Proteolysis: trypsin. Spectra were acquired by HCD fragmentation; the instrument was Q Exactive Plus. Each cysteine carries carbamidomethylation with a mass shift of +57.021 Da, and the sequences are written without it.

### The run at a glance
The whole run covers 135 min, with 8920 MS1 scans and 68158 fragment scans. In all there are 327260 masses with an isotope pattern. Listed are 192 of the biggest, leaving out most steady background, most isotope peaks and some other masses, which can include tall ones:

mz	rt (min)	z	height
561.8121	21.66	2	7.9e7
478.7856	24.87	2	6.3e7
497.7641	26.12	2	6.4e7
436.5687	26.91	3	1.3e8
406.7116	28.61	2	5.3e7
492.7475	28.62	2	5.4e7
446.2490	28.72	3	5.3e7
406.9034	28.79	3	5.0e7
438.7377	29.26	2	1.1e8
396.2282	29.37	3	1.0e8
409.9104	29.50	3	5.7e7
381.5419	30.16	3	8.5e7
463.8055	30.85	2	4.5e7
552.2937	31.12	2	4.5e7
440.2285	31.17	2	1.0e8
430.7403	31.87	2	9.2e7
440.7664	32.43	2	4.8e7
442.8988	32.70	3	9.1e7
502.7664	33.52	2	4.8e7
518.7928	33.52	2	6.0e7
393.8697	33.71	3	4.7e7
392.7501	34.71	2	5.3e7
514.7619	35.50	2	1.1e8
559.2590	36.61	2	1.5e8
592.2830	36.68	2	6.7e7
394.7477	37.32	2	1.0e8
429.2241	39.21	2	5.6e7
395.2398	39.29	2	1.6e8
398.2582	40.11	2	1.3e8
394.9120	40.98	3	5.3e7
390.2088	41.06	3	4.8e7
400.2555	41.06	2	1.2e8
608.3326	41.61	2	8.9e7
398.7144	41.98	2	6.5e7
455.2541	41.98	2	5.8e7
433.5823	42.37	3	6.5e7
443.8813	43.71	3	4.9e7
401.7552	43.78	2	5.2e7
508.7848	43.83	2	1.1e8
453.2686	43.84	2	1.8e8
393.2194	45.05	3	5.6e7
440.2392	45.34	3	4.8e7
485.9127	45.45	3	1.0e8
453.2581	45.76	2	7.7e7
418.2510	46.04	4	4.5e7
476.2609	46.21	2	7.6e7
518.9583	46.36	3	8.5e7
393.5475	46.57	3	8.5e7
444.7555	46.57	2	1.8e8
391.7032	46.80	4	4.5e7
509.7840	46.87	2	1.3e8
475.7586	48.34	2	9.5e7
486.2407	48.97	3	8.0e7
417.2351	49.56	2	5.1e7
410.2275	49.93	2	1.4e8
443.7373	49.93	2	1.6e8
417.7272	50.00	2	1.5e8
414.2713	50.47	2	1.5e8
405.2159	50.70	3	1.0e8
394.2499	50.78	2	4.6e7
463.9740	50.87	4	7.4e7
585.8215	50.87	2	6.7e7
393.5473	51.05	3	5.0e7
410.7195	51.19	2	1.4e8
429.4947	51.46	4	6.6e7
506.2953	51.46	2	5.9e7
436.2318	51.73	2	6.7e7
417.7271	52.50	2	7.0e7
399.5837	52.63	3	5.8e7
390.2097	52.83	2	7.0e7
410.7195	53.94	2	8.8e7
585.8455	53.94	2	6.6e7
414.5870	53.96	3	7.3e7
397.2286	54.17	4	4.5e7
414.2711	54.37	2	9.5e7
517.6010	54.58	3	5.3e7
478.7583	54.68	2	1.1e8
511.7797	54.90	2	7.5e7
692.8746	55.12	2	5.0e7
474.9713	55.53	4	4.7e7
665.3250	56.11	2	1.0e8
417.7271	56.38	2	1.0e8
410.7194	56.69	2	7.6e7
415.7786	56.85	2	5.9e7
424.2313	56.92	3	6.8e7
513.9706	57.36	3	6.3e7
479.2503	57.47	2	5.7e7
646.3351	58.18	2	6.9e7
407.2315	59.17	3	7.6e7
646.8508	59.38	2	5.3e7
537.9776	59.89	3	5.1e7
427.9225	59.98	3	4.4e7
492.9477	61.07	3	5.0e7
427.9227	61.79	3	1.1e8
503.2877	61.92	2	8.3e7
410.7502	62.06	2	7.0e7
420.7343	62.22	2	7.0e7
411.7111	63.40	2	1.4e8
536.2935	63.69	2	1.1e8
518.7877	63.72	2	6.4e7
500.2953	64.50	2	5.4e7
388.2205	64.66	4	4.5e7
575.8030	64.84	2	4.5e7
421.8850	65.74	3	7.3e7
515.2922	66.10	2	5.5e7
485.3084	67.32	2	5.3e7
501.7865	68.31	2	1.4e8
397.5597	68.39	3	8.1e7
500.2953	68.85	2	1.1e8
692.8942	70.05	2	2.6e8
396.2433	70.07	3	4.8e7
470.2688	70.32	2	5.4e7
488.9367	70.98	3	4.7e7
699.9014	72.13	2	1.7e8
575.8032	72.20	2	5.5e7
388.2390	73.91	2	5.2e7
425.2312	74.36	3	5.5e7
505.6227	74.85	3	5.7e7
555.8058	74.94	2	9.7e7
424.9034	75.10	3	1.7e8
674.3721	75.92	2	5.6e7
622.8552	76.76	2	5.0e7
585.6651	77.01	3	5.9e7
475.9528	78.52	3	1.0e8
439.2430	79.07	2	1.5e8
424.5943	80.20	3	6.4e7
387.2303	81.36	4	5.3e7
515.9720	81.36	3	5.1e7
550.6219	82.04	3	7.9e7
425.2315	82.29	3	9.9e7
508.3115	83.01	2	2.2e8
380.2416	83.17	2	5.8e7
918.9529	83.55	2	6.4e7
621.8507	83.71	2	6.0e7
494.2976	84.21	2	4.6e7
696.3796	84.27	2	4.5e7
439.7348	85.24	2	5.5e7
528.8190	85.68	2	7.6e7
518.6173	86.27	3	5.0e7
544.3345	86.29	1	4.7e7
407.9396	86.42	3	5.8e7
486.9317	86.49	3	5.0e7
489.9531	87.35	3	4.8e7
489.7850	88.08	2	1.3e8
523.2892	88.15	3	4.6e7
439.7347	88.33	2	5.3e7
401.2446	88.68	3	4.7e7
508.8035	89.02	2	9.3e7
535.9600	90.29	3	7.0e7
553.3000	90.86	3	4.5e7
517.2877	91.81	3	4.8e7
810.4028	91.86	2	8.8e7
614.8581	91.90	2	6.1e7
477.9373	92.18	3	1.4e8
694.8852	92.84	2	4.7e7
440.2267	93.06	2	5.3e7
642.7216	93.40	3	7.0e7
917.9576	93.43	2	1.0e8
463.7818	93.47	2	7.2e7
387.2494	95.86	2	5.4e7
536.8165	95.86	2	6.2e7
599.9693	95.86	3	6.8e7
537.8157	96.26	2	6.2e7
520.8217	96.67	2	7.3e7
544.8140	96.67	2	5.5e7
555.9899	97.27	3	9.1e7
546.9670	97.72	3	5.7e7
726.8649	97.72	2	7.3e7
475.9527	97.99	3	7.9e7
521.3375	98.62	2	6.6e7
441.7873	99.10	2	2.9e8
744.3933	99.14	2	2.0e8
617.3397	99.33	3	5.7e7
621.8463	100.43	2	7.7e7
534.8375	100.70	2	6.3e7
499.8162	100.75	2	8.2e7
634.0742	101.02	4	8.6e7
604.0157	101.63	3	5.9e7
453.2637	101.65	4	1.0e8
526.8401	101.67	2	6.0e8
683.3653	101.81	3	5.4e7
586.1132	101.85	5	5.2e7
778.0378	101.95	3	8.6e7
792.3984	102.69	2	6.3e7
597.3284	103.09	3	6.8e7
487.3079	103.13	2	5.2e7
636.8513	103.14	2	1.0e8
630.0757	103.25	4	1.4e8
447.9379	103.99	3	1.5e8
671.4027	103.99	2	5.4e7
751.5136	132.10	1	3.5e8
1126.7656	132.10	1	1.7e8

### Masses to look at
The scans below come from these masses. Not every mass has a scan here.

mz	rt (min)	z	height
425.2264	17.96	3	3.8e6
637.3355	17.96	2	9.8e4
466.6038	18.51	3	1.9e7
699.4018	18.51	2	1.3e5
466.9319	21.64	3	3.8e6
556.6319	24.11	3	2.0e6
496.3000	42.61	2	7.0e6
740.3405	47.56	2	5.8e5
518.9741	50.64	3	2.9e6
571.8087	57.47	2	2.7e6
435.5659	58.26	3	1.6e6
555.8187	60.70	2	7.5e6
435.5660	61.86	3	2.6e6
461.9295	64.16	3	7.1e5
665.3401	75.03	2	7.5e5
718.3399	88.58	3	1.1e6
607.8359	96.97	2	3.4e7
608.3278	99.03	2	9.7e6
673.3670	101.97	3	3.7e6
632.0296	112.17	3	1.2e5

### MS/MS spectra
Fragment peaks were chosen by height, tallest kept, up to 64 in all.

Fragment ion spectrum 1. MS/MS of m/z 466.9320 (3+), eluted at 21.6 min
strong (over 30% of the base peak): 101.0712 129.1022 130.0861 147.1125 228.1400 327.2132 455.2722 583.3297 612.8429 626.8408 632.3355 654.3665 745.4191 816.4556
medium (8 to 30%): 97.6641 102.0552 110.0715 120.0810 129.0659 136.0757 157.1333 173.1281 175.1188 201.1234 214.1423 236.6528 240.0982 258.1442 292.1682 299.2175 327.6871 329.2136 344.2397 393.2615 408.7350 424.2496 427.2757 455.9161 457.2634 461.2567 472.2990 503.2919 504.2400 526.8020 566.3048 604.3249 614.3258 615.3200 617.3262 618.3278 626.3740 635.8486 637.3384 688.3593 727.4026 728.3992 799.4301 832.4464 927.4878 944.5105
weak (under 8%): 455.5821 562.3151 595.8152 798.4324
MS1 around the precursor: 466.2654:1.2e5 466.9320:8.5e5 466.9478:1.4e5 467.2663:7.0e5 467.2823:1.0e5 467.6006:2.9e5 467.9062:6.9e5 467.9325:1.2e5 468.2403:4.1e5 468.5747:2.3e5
Sequences that fit: {"RAVQQAIQ(+0.98)RAEK": 0.99}
Peak identities: 147.1125 = y1, 503.2919 = y4, 632.3355 = y5, 745.4191 = y6, 816.4556 = y7, 408.7350 = y7 2+, 944.5105 = y8, 327.2132 = b3, 455.2722 = b4, 228.1400 = b4 2+, 583.3297 = b5, 292.1682 = b5 2+, 654.3665 = b6, 327.6871 = b6 2+, 526.8020 = b9 2+, 562.3151 = b10 2+, 626.8408 = b11 2+, 129.1022 = y1-H2O, 130.0861 = y1-NH3, 258.1442 = y2-H2O, 614.3258 = y5-H2O, 727.4026 = y6-H2O, 728.3992 = y6-NH3, 799.4301 = y7-NH3, 927.4878 = y8-NH3, 612.8429 = y11-H2O 2+, 566.3048 = b5-NH3, 637.3384 = b6-NH3, 618.3278 = b11-NH3 2+, 299.2175 = a3, 427.2757 = a4, 626.3740 = a6, 461.2567 = p-NH3 3+, 101.0712 = imm. Q, 102.0552 = imm. E

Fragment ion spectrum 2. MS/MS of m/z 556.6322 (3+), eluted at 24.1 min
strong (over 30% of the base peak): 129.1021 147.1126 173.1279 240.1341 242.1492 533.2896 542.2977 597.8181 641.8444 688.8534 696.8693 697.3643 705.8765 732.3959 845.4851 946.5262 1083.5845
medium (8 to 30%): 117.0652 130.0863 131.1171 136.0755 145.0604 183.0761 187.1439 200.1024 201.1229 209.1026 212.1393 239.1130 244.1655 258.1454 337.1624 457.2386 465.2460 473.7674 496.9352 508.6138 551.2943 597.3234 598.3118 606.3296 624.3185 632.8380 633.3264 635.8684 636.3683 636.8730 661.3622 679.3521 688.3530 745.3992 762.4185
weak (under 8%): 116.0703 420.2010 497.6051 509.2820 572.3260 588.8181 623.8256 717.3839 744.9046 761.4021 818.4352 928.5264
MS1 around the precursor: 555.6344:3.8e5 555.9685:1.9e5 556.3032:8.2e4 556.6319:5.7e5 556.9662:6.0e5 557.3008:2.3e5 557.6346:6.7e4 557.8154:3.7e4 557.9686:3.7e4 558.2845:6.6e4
Sequences that fit: {"GSLQAQHTLATRGAEK": 0.99}
Peak identities: 147.1126 = y1, 661.3622 = y6, 732.3959 = y7, 845.4851 = y8, 946.5262 = y9, 473.7674 = y9 2+, 1083.5845 = y10, 542.2977 = y10 2+, 606.3296 = y11 2+, 641.8444 = y12 2+, 705.8765 = y13 2+, 762.4185 = y14 2+, 508.6138 = y14 3+, 145.0604 = b2, 258.1454 = b3, 457.2386 = b5, 632.8380 = b12 2+, 696.8693 = b14 2+, 761.4021 = b15 2+, 129.1021 = y1-H2O, 130.0863 = y1-NH3, 928.5264 = y9-H2O, 533.2896 = y10-H2O 2+, 597.3234 = y11-H2O 2+, 597.8181 = y11-NH3 2+, 633.3264 = y12-NH3 2+, 697.3643 = y13-NH3 2+, 240.1341 = b3-H2O, 623.8256 = b12-H2O 2+, 624.3185 = b12-NH3 2+, 688.3530 = b14-NH3 2+, 117.0652 = a2, 173.1279 = int. SL-CO, 200.1024 = int. QA, 201.1229 = int. SL, 239.1130 = int. HT, 242.1492 = int. LQ, 337.1624 = int. AQH, 688.8534 = b14-NH3 2+ M+1

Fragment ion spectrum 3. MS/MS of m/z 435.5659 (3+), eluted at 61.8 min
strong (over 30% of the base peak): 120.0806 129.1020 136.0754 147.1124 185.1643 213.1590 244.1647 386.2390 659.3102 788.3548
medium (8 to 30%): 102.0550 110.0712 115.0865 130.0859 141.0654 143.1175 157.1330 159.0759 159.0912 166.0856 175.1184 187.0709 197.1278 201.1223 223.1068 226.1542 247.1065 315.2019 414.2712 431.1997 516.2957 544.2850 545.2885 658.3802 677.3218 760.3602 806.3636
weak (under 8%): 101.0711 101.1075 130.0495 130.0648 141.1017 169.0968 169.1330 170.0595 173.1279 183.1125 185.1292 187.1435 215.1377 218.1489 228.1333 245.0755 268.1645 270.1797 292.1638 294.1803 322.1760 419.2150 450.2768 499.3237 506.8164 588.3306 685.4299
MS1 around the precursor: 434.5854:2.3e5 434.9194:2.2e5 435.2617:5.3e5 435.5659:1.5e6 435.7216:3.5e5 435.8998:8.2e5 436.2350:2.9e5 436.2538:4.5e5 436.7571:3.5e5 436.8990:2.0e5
Sequences that fit: {"EYRLDEIAAPK": 0.99}
Peak identities: 147.1124 = y1, 244.1647 = y2, 315.2019 = y3, 386.2390 = y4, 499.3237 = y5, 677.3218 = b5, 806.3636 = b6, 129.1020 = y1-H2O, 130.0859 = y1-NH3, 226.1542 = y2-H2O, 431.1997 = b3-H2O, 544.2850 = b4-H2O, 659.3102 = b5-H2O, 788.3548 = b6-H2O, 102.0550 = a1, 141.1017 = int. AP-CO, 157.1330 = int. IA-CO, 169.0968 = int. AP, 185.1292 = int. IA, 245.0755 = int. DE, 101.1075 = imm. K, 136.0754 = imm. Y

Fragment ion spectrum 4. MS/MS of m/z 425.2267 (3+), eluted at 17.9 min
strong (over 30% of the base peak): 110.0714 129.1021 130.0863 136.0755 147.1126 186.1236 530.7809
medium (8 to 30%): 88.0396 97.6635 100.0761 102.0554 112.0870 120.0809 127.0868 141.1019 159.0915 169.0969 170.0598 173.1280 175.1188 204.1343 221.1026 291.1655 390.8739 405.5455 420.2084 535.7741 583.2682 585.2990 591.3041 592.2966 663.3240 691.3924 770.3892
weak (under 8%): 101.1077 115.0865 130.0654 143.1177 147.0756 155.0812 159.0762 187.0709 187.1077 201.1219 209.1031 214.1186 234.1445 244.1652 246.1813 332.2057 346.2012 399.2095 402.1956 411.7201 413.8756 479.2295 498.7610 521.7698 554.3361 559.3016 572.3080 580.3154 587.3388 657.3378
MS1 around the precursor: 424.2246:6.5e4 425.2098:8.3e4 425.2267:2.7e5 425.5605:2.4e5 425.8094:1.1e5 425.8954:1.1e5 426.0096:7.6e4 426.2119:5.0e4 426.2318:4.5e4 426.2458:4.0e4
Sequences that fit: {"NVLRAHYESGK": 0.99}
Peak identities: 147.1126 = y1, 204.1343 = y2, 291.1655 = y3, 420.2084 = y4, 583.2682 = y5, 530.7809 = y9 2+, 580.3154 = y10 2+, 214.1186 = b2, 554.3361 = b5, 691.3924 = b6, 346.2012 = b6 2+, 535.7741 = b9 2+, 129.1021 = y1-H2O, 130.0863 = y1-NH3, 187.1077 = y2-NH3, 402.1956 = y4-H2O, 521.7698 = y9-H2O 2+, 186.1236 = a2, 209.1031 = int. AH, 101.1077 = imm. K, 102.0554 = imm. E, 110.0714 = imm. H, 112.0870 = imm. R-NH3, 136.0755 = imm. Y

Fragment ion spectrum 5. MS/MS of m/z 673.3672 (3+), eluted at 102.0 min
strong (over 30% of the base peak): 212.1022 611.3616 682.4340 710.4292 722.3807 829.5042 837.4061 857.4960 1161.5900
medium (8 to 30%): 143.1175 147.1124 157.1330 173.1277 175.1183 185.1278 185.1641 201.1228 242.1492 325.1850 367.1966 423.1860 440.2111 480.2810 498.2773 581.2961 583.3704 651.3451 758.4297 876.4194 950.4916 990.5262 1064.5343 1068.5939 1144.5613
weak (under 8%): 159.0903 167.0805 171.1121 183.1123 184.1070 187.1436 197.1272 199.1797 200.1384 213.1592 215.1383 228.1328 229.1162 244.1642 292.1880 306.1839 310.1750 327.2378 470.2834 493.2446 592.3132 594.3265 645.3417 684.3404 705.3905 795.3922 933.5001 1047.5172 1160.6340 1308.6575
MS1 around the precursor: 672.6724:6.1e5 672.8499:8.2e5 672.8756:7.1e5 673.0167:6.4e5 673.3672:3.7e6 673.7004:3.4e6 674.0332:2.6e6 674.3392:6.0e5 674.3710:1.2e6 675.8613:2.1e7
Sequences that fit: {"GRANVLVFPNLDAGNIGYK": 0.99}
Peak identities: 147.1124 = y1, 310.1750 = y2, 367.1966 = y3, 480.2810 = y4, 594.3265 = y5, 651.3451 = y6, 722.3807 = y7, 837.4061 = y8, 950.4916 = y9, 1064.5343 = y10, 1161.5900 = y11, 581.2961 = y11 2+, 1308.6575 = y12, 498.2773 = b5, 611.3616 = b6, 306.1839 = b6 2+, 710.4292 = b7, 857.4960 = b8, 1068.5939 = b10, 1047.5172 = y10-NH3, 1144.5613 = y11-NH3, 470.2834 = a5, 583.3704 = a6, 682.4340 = a7, 829.5042 = a8, 143.1175 = int. IG-CO, 171.1121 = int. IG, 184.1070 = int. PN-CO, 185.1641 = int. VL-CO, 200.1384 = int. NL-CO, 201.1228 = int. LD-CO, 212.1022 = int. PN, 213.1592 = int. VL, 228.1328 = int. NL, 229.1162 = int. LD, 325.1850 = int. PNL, 440.2111 = int. PNLD

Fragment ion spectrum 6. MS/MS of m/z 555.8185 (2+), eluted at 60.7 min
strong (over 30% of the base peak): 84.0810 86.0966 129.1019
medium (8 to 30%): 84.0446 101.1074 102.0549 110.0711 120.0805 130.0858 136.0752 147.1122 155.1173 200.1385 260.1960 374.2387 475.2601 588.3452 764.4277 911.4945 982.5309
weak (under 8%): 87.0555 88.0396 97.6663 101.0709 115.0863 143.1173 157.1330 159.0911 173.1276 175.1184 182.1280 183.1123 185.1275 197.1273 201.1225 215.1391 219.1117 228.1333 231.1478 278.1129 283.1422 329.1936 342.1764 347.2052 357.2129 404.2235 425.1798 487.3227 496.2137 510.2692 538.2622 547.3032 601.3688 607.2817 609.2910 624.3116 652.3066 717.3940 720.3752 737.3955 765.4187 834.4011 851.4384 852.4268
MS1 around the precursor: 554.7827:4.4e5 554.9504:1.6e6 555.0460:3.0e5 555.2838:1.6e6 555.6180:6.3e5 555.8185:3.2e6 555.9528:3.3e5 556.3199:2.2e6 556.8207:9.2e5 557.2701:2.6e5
Sequences that fit: {"KAFYNINIK": 0.99}
Peak identities: 147.1122 = y1, 260.1960 = y2, 374.2387 = y3, 487.3227 = y4, 601.3688 = y5, 764.4277 = y6, 911.4945 = y7, 982.5309 = y8, 200.1385 = b2, 347.2052 = b3, 510.2692 = b4, 624.3116 = b5, 737.3955 = b6, 851.4384 = b7, 129.1019 = y1-H2O, 130.0858 = y1-NH3, 357.2129 = y3-NH3, 182.1280 = b2-H2O, 183.1123 = b2-NH3, 329.1936 = b3-H2O, 607.2817 = b5-NH3, 720.3752 = b6-NH3, 101.1074 = a1, 547.3032 = p-NH3 2+, 219.1117 = int. AF, 228.1333 = int. NI, 278.1129 = int. YN, 342.1764 = int. NIN, 425.1798 = int. FYN, 496.2137 = int. AFYN, 538.2622 = int. FYNI, 84.0810 = imm. K-NH3, 86.0966 = imm. L/I, 87.0555 = imm. N, 120.0805 = imm. F, 136.0752 = imm. Y

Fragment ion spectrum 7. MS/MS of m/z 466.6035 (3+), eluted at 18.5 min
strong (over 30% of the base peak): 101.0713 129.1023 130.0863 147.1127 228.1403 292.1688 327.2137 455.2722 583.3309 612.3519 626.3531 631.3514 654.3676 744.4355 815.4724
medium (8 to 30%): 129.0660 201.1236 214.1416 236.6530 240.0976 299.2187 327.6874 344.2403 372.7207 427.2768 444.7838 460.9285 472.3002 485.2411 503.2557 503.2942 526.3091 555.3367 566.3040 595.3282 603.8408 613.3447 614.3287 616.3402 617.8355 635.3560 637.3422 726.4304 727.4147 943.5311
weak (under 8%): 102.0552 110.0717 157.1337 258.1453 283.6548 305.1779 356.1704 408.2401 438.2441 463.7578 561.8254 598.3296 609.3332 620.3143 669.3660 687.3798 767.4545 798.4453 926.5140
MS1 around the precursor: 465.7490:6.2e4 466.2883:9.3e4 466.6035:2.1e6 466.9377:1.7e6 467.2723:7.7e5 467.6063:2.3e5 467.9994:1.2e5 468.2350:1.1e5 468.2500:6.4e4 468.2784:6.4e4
Against scan 1, this peptide measures about 0.99 Da lighter. Shared peaks include that scan's b4, b4 2+, b5, b5 2+, b6, b6 2+, y1 and y4. Shifted by that mass, divided by the ion's charge: scan 1's b9 2+ to 526.3091, b10 2+ to 561.8254, b11 2+ to 626.3531, y5 to 631.3514, y6 to 744.4355.
Sequences that fit: {"RAVQQAIQRAEK": 0.99}
Peak identities: 147.1127 = y1, 503.2942 = y4, 631.3514 = y5, 744.4355 = y6, 372.7207 = y6 2+, 815.4724 = y7, 408.2401 = y7 2+, 943.5311 = y8, 327.2137 = b3, 455.2722 = b4, 228.1403 = b4 2+, 583.3309 = b5, 292.1688 = b5 2+, 654.3676 = b6, 327.6874 = b6 2+, 767.4545 = b7, 526.3091 = b9 2+, 561.8254 = b10 2+, 626.3531 = b11 2+, 129.1023 = y1-H2O, 130.0863 = y1-NH3, 258.1453 = y2-H2O, 613.3447 = y5-H2O, 614.3287 = y5-NH3, 726.4304 = y6-H2O, 727.4147 = y6-NH3, 798.4453 = y7-NH3, 463.7578 = y8-NH3 2+, 612.3519 = y11-H2O 2+, 438.2441 = b4-NH3, 566.3040 = b5-NH3, 283.6548 = b5-NH3 2+, 637.3422 = b6-NH3, 617.8355 = b11-NH3 2+, 299.2187 = a3, 427.2768 = a4, 555.3367 = a5, 460.9285 = p-NH3 3+, 101.0713 = imm. Q, 102.0552 = imm. E

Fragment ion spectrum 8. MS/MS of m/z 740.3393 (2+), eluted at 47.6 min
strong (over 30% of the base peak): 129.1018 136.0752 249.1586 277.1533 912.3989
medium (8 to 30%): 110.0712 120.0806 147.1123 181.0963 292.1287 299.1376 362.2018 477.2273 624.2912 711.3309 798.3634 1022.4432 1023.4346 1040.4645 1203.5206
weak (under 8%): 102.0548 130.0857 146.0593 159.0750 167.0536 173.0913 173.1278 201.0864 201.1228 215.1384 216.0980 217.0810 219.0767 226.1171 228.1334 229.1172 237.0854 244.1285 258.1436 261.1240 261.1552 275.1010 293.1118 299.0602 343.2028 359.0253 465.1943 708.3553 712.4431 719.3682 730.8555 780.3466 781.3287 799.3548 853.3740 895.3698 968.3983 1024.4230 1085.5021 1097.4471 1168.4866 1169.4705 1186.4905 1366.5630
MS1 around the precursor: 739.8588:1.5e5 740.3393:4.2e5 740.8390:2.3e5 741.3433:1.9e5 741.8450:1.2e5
Sequences that fit: {"IYYQNSSFDTNK": 0.99}
Peak identities: 147.1123 = y1, 261.1552 = y2, 362.2018 = y3, 477.2273 = y4, 624.2912 = y5, 711.3309 = y6, 798.3634 = y7, 912.3989 = y8, 1040.4645 = y9, 1203.5206 = y10, 277.1533 = b2, 129.1018 = y1-H2O, 130.0857 = y1-NH3, 244.1285 = y2-NH3, 780.3466 = y7-H2O, 781.3287 = y7-NH3, 895.3698 = y8-NH3, 1022.4432 = y9-H2O, 1023.4346 = y9-NH3, 1186.4905 = y10-NH3, 249.1586 = a2, 216.0980 = int. TN, 217.0810 = int. DT, 292.1287 = int. YQ, 120.0806 = imm. F, 136.0752 = imm. Y

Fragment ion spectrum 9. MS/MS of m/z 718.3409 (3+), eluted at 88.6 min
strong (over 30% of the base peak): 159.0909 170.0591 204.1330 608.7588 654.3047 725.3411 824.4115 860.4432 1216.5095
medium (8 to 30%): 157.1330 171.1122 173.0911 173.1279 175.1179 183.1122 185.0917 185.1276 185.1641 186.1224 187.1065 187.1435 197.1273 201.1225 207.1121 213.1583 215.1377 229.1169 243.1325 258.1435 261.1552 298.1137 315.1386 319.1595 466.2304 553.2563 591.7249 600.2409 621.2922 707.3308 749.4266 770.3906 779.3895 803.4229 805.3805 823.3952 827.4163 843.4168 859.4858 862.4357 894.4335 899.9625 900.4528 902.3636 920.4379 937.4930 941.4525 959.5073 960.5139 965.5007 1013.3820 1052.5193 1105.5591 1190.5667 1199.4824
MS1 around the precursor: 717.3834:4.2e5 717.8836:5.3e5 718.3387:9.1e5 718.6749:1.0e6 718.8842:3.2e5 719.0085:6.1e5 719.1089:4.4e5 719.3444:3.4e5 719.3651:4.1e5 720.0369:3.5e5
Sequences that fit: {"WQARIDGNCDLVATSFDGK": 0.99}
Peak identities: 204.1330 = y2, 319.1595 = y3, 466.2304 = y4, 553.2563 = y5, 654.3047 = y6, 725.3411 = y7, 824.4115 = y8, 937.4930 = y9, 1052.5193 = y10, 770.3906 = b6, 827.4163 = b7, 941.4525 = b8, 1216.5095 = b10, 608.7588 = b10 2+, 186.1224 = y2-H2O, 187.1065 = y2-NH3, 707.3308 = y7-H2O, 298.1137 = b2-NH3, 1199.4824 = b10-NH3, 600.2409 = b10-NH3 2+, 171.1122 = int. VA, 173.0911 = int. AT, 185.1641 = int. LV-CO, 201.1225 = int. ID-CO, 213.1583 = int. LV, 229.1169 = int. ID, 159.0909 = imm. W

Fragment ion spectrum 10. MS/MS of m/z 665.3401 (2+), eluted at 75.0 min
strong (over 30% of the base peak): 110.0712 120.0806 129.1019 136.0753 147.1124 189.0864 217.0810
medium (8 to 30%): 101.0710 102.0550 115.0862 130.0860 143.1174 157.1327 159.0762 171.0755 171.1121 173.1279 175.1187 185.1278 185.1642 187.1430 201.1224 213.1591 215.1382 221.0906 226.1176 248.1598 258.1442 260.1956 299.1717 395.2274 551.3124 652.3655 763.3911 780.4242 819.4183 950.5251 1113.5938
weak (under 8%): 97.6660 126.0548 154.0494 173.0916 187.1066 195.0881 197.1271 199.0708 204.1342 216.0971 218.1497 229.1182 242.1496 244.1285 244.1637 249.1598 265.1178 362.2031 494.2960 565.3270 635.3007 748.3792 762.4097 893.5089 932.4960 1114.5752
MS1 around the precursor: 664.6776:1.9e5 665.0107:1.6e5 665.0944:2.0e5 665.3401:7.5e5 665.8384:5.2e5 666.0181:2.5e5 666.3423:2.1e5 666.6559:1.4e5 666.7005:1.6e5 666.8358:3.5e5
Sequences that fit: {"SEYGLQSAVFTK": 0.99}
Peak identities: 147.1124 = y1, 248.1598 = y2, 395.2274 = y3, 494.2960 = y4, 565.3270 = y5, 652.3655 = y6, 780.4242 = y7, 893.5089 = y8, 950.5251 = y9, 1113.5938 = y10, 217.0810 = b2, 129.1019 = y1-H2O, 130.0860 = y1-NH3, 762.4097 = y7-H2O, 763.3911 = y7-NH3, 199.0708 = b2-H2O, 189.0864 = a2, 143.1174 = int. GL-CO, 159.0762 = int. SA, 171.1121 = int. GL, 216.0971 = int. QS, 221.0906 = int. YG, 242.1496 = int. LQ, 258.1442 = int. SAV, 299.1717 = int. GLQ, 101.0710 = imm. Q, 102.0550 = imm. E, 120.0806 = imm. F, 136.0753 = imm. Y

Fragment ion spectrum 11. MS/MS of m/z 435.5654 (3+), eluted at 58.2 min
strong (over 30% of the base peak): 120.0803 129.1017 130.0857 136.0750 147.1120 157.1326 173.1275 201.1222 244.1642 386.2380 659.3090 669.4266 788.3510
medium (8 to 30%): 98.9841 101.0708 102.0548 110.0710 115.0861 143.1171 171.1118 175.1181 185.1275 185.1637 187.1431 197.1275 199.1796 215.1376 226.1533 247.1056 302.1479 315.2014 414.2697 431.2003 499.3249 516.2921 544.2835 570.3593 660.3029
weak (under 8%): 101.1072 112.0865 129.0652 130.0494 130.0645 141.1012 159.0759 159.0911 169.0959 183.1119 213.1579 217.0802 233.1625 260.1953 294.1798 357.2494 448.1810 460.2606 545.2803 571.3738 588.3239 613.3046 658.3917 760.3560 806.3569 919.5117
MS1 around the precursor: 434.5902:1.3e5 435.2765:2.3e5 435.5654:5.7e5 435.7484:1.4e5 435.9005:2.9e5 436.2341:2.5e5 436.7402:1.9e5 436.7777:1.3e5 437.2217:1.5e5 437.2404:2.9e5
The same precursor as scan 3, but 4 min earlier. The peaks in common include scan 3's b6, y1, y2, y3, y4 and y5.
Sequences that fit: {"EYRLDEIAAPK": 0.99}
Peak identities: 147.1120 = y1, 244.1642 = y2, 315.2014 = y3, 386.2380 = y4, 499.3249 = y5, 588.3239 = y10 2+, 806.3569 = b6, 129.1017 = y1-H2O, 130.0857 = y1-NH3, 226.1533 = y2-H2O, 431.2003 = b3-H2O, 544.2835 = b4-H2O, 659.3090 = b5-H2O, 788.3510 = b6-H2O, 102.0548 = a1, 101.1072 = imm. K, 112.0865 = imm. R-NH3, 136.0750 = imm. Y

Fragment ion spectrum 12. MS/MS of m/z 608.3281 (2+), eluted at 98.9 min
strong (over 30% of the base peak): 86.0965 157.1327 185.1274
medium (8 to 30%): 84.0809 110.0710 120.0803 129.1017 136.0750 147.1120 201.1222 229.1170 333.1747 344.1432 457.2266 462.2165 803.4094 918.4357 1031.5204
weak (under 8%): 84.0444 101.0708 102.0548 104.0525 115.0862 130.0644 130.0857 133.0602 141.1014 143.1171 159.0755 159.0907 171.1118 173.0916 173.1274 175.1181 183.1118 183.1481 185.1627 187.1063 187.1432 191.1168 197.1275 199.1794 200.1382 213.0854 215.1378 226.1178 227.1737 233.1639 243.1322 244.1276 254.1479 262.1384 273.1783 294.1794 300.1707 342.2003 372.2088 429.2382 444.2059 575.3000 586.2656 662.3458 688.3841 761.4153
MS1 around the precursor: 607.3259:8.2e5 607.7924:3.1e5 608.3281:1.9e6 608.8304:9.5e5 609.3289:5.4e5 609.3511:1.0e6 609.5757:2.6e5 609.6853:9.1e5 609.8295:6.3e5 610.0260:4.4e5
Sequences that fit: {"AILDDLIEAN(+0.98)K": 0.99}
Peak identities: 147.1120 = y1, 262.1384 = y2, 333.1747 = y3, 462.2165 = y4, 575.3000 = y5, 688.3841 = y6, 803.4094 = y7, 918.4357 = y8, 1031.5204 = y9, 185.1274 = b2, 129.1017 = y1-H2O, 130.0857 = y1-NH3, 244.1276 = y2-H2O, 444.2059 = y4-H2O, 157.1327 = a2, 199.1794 = int. IL-CO, 201.1222 = int. LD-CO, 215.1378 = int. IE-CO, 227.1737 = int. IL, 229.1170 = int. LD, 243.1322 = int. IE, 342.2003 = int. ILD, 344.1432 = int. LDD, 457.2266 = int. ILDD, 84.0444 = imm. E-H2O, 84.0809 = imm. K-NH3, 86.0965 = imm. L/I, 102.0548 = imm. E

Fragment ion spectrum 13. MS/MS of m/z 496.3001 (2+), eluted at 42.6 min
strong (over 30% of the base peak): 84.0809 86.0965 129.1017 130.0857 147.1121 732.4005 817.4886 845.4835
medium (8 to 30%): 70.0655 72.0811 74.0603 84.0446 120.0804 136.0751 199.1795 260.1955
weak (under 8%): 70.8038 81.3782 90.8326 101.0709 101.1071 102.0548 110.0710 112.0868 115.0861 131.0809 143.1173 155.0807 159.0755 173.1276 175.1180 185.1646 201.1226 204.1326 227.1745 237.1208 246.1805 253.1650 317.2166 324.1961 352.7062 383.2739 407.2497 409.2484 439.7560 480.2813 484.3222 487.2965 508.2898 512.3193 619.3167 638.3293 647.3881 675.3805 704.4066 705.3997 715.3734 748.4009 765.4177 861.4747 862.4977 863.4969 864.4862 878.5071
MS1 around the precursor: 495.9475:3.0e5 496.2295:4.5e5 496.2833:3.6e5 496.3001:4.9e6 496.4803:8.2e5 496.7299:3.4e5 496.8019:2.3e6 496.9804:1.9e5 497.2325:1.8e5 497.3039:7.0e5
Sequences that fit: {"LLREYGLK": 0.99}
Peak identities: 147.1121 = y1, 260.1955 = y2, 317.2166 = y3, 480.2813 = y4, 765.4177 = y6, 878.5071 = y7, 439.7560 = y7 2+, 227.1745 = b2, 383.2739 = b3, 512.3193 = b4, 675.3805 = b5, 732.4005 = b6, 845.4835 = b7, 129.1017 = y1-H2O, 130.0857 = y1-NH3, 748.4009 = y6-NH3, 861.4747 = y7-NH3, 715.3734 = b6-NH3, 199.1795 = a2, 484.3222 = a4, 647.3881 = a5, 704.4066 = a6, 817.4886 = a7, 487.2965 = p-H2O 2+, 84.0446 = imm. E-H2O, 84.0809 = imm. K-NH3, 86.0965 = imm. L/I, 101.1071 = imm. K, 102.0548 = imm. E, 112.0868 = imm. R-NH3, 136.0751 = imm. Y

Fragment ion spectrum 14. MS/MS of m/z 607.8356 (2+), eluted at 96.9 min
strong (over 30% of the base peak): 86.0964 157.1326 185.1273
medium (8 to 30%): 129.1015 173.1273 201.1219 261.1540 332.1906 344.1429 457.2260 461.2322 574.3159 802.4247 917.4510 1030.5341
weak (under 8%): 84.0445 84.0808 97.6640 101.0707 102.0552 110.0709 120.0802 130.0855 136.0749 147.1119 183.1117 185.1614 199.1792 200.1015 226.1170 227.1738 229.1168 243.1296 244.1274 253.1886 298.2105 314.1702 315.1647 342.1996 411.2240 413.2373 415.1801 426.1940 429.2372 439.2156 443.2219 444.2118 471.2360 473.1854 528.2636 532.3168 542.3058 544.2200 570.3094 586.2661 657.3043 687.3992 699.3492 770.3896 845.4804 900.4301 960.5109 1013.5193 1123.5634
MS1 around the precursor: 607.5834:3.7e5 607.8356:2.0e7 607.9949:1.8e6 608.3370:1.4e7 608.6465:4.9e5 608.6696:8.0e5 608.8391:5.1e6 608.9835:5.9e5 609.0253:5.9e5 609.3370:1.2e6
Relative to scan 12, the neutral mass is about 0.98 Da lighter. The peaks in common include that scan's b2 and y1. Moved by the same mass: scan 12's y2 to 261.1540, y3 to 332.1906, y4 to 461.2322, y5 to 574.3159, y6 to 687.3992.
Sequences that fit: {"AILDDLIEANK": 0.99}
Peak identities: 147.1119 = y1, 261.1540 = y2, 332.1906 = y3, 461.2322 = y4, 574.3159 = y5, 687.3992 = y6, 802.4247 = y7, 917.4510 = y8, 1030.5341 = y9, 185.1273 = b2, 298.2105 = b3, 413.2373 = b4, 528.2636 = b5, 129.1015 = y1-H2O, 130.0855 = y1-NH3, 244.1274 = y2-NH3, 315.1647 = y3-NH3, 443.2219 = y4-H2O, 900.4301 = y8-NH3, 157.1326 = a2, 199.1792 = int. IL-CO, 201.1219 = int. LD-CO, 227.1738 = int. IL, 229.1168 = int. LD, 314.1702 = int. IEA, 342.1996 = int. ILD, 344.1429 = int. LDD, 457.2260 = int. ILDD, 84.0445 = imm. E-H2O, 84.0808 = imm. K-NH3, 86.0964 = imm. L/I, 102.0552 = imm. E

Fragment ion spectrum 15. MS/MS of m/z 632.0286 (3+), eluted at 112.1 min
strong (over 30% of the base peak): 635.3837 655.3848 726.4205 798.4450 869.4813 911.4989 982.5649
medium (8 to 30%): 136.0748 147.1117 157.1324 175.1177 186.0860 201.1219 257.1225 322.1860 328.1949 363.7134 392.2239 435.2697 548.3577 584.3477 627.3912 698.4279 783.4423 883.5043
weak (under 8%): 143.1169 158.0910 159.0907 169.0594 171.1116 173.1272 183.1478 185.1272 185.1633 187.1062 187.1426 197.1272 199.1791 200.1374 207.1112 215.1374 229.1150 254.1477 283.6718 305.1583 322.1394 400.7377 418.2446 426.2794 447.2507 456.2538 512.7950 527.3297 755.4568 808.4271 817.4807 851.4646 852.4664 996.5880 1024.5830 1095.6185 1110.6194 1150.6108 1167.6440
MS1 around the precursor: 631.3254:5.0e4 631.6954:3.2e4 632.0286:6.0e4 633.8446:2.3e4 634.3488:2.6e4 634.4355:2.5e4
Sequences that fit: {"RVAVTGAAGQIAYSLLFR isolated at M+1": 0.99}
Peak identities: 175.1177 = y1, 322.1860 = y2, 435.2697 = y3, 635.3837 = y5, 798.4450 = y6, 869.4813 = y7, 982.5649 = y8, 1110.6194 = y9, 1167.6440 = y10, 426.2794 = b4, 527.3297 = b5, 584.3477 = b6, 655.3848 = b7, 328.1949 = b7 2+, 726.4205 = b8, 363.7134 = b8 2+, 783.4423 = b9, 392.2239 = b9 2+, 911.4989 = b10, 456.2538 = b10 2+, 1024.5830 = b11, 512.7950 = b11 2+, 1095.6185 = b12, 158.0910 = y1-NH3, 305.1583 = y2-NH3, 418.2446 = y3-NH3, 851.4646 = y7-H2O, 1150.6108 = y10-NH3, 283.6718 = b6-H2O 2+, 447.2507 = b10-H2O 2+, 627.3912 = a7, 698.4279 = a8, 883.5043 = a10, 996.5880 = a11, 143.1169 = int. VA-CO, 157.1324 = int. IA-CO, 171.1116 = int. VA, 173.1272 = int. VT-CO, 185.1272 = int. IA, 186.0860 = int. GQ, 201.1219 = int. VT, 257.1225 = int. AGQ, 322.1394 = int. AYS, 136.0748 = imm. Y, 852.4664 = y7-H2O M+1

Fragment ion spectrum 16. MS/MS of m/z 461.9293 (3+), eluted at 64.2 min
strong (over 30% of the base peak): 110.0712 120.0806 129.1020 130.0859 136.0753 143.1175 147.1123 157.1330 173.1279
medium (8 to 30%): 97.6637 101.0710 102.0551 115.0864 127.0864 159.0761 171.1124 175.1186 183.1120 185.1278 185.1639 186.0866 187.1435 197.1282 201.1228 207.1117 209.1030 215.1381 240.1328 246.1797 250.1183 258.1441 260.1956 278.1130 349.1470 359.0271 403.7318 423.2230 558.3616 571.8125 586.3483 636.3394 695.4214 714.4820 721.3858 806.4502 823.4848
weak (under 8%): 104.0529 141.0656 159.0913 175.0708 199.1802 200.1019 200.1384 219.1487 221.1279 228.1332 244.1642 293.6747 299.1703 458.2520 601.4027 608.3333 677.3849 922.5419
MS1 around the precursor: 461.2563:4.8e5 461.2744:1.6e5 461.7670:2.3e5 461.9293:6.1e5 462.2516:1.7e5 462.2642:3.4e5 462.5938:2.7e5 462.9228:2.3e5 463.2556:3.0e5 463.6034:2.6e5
Sequences that fit: {"IANYVQHALQVK": 0.99}
Peak identities: 147.1123 = y1, 246.1797 = y2, 244.1642 = y4 2+, 558.3616 = y5, 695.4214 = y6, 823.4848 = y7, 922.5419 = y8, 185.1278 = b2, 299.1703 = b3, 129.1020 = y1-H2O, 130.0859 = y1-NH3, 806.4502 = y7-NH3, 403.7318 = y7-NH3 2+, 157.1330 = a2, 349.1470 = int. ANY, 101.0710 = imm. Q, 110.0712 = imm. H, 136.0753 = imm. Y

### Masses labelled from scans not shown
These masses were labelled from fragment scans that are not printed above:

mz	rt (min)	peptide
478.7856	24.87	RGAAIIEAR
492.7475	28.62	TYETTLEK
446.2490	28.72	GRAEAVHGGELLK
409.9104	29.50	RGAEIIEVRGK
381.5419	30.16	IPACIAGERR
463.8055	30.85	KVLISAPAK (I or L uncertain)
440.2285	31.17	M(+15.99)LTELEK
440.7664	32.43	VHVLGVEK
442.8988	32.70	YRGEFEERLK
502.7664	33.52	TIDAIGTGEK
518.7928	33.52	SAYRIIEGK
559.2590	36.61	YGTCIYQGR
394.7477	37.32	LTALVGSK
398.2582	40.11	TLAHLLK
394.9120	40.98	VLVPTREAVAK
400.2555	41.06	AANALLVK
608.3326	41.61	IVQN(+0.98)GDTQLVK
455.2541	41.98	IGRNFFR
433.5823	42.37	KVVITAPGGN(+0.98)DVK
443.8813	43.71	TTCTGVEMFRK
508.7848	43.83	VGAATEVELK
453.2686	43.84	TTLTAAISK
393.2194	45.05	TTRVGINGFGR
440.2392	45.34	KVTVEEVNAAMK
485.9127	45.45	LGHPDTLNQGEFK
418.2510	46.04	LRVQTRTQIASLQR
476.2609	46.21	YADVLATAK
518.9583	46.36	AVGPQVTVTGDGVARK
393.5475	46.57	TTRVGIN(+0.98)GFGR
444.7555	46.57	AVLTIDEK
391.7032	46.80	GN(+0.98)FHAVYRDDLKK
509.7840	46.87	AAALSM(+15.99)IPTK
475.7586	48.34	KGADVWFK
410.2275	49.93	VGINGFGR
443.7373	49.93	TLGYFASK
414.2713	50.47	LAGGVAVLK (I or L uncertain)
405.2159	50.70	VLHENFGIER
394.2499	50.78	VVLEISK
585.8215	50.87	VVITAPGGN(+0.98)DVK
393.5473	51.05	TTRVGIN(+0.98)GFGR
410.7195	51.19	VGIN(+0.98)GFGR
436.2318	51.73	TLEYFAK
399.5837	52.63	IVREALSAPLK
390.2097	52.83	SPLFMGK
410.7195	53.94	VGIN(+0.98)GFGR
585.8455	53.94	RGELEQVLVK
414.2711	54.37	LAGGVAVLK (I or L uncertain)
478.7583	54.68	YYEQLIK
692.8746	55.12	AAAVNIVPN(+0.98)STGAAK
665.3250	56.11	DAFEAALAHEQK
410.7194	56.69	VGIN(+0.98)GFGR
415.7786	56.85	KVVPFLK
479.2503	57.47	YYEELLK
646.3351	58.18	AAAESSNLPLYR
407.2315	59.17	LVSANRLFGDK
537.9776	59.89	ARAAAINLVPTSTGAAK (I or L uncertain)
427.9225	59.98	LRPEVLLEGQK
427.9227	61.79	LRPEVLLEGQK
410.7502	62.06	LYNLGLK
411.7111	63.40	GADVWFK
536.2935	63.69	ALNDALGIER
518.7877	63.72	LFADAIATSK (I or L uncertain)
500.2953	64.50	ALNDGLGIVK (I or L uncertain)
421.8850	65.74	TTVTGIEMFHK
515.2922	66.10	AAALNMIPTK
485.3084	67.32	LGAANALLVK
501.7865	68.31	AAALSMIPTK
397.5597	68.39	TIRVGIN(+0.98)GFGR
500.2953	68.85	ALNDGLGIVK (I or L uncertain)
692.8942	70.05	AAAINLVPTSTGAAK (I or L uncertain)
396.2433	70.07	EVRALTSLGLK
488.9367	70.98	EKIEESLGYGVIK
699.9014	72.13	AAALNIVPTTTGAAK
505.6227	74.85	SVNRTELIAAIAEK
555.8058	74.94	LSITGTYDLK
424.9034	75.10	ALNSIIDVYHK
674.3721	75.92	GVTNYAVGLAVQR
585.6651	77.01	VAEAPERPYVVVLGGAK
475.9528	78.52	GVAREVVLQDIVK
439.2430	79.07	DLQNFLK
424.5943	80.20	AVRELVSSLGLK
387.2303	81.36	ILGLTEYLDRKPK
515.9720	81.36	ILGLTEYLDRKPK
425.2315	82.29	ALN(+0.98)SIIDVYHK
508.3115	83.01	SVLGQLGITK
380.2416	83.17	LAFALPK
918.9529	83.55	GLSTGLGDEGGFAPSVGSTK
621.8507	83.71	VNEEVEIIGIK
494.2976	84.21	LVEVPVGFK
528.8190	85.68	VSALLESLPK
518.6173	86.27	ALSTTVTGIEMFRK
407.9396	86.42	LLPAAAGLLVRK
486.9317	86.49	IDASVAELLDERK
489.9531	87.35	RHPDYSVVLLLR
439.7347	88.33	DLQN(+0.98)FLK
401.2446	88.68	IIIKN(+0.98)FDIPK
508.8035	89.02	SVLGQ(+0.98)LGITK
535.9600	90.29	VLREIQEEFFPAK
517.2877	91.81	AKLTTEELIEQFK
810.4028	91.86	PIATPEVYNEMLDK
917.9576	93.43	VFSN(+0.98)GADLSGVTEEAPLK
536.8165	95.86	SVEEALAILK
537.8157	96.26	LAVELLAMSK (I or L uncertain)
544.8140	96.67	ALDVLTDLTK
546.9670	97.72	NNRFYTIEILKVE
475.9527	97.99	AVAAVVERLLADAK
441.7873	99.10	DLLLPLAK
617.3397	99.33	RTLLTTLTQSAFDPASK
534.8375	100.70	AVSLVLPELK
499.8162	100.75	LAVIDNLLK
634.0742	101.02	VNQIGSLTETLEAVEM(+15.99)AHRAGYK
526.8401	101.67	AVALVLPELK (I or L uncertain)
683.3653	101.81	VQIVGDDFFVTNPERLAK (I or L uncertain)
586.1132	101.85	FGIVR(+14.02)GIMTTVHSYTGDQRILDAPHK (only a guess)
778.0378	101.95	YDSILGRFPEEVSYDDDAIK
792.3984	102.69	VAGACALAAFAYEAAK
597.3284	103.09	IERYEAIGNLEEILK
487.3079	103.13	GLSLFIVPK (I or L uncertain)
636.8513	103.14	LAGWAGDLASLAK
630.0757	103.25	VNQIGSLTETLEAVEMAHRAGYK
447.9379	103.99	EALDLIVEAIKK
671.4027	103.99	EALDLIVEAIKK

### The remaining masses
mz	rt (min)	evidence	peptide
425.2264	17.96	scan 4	NVLRAHYESGK
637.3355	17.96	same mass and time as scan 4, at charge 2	NVLRAHYESGK
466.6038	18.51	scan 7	RAVQQAIQRAEK
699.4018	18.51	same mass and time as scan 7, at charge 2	RAVQQAIQRAEK
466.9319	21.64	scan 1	RAVQQAIQ(+0.98)RAEK
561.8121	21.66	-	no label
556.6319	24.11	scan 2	GSLQAQHTLATRGAEK
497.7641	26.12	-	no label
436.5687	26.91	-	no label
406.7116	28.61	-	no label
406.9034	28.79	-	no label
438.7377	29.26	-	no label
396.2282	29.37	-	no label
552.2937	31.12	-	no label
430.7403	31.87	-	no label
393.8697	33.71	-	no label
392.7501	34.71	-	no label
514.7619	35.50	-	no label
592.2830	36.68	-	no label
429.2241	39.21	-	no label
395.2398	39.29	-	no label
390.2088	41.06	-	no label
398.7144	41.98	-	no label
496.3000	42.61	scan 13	LLREYGLK
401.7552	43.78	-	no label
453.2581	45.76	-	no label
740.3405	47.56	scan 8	IYYQNSSFDTNK
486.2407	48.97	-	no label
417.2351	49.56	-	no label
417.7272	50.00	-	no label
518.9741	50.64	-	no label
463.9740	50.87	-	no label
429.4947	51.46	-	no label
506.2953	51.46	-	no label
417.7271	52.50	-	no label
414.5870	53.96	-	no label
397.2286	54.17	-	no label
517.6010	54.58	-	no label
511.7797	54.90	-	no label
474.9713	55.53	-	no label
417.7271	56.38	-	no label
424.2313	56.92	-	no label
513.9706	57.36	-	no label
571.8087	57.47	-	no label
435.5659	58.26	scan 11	EYRLDEIAAPK
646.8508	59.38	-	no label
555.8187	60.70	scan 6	KAFYNINIK
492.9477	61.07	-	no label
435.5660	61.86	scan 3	EYRLDEIAAPK
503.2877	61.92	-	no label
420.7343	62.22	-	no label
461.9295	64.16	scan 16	IANYVQHALQVK
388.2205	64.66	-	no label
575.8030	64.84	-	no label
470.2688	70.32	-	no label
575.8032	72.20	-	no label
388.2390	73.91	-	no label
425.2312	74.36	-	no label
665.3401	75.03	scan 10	SEYGLQSAVFTK
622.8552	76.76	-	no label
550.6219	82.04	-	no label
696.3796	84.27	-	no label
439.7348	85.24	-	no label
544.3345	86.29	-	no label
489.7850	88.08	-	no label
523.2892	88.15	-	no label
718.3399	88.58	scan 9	WQARIDGNCDLVATSFDGK
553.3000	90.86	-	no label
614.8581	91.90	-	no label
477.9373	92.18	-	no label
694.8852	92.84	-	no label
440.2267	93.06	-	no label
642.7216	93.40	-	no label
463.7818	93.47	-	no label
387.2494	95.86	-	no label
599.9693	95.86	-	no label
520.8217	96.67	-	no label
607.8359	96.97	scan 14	AILDDLIEANK
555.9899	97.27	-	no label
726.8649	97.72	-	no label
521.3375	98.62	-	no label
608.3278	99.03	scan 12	AILDDLIEAN(+0.98)K
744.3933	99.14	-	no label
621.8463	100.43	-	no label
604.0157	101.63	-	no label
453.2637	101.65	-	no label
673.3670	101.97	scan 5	GRANVLVFPNLDAGNIGYK
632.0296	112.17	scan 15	RVAVTGAAGQIAYSLLFR isolated at M+1
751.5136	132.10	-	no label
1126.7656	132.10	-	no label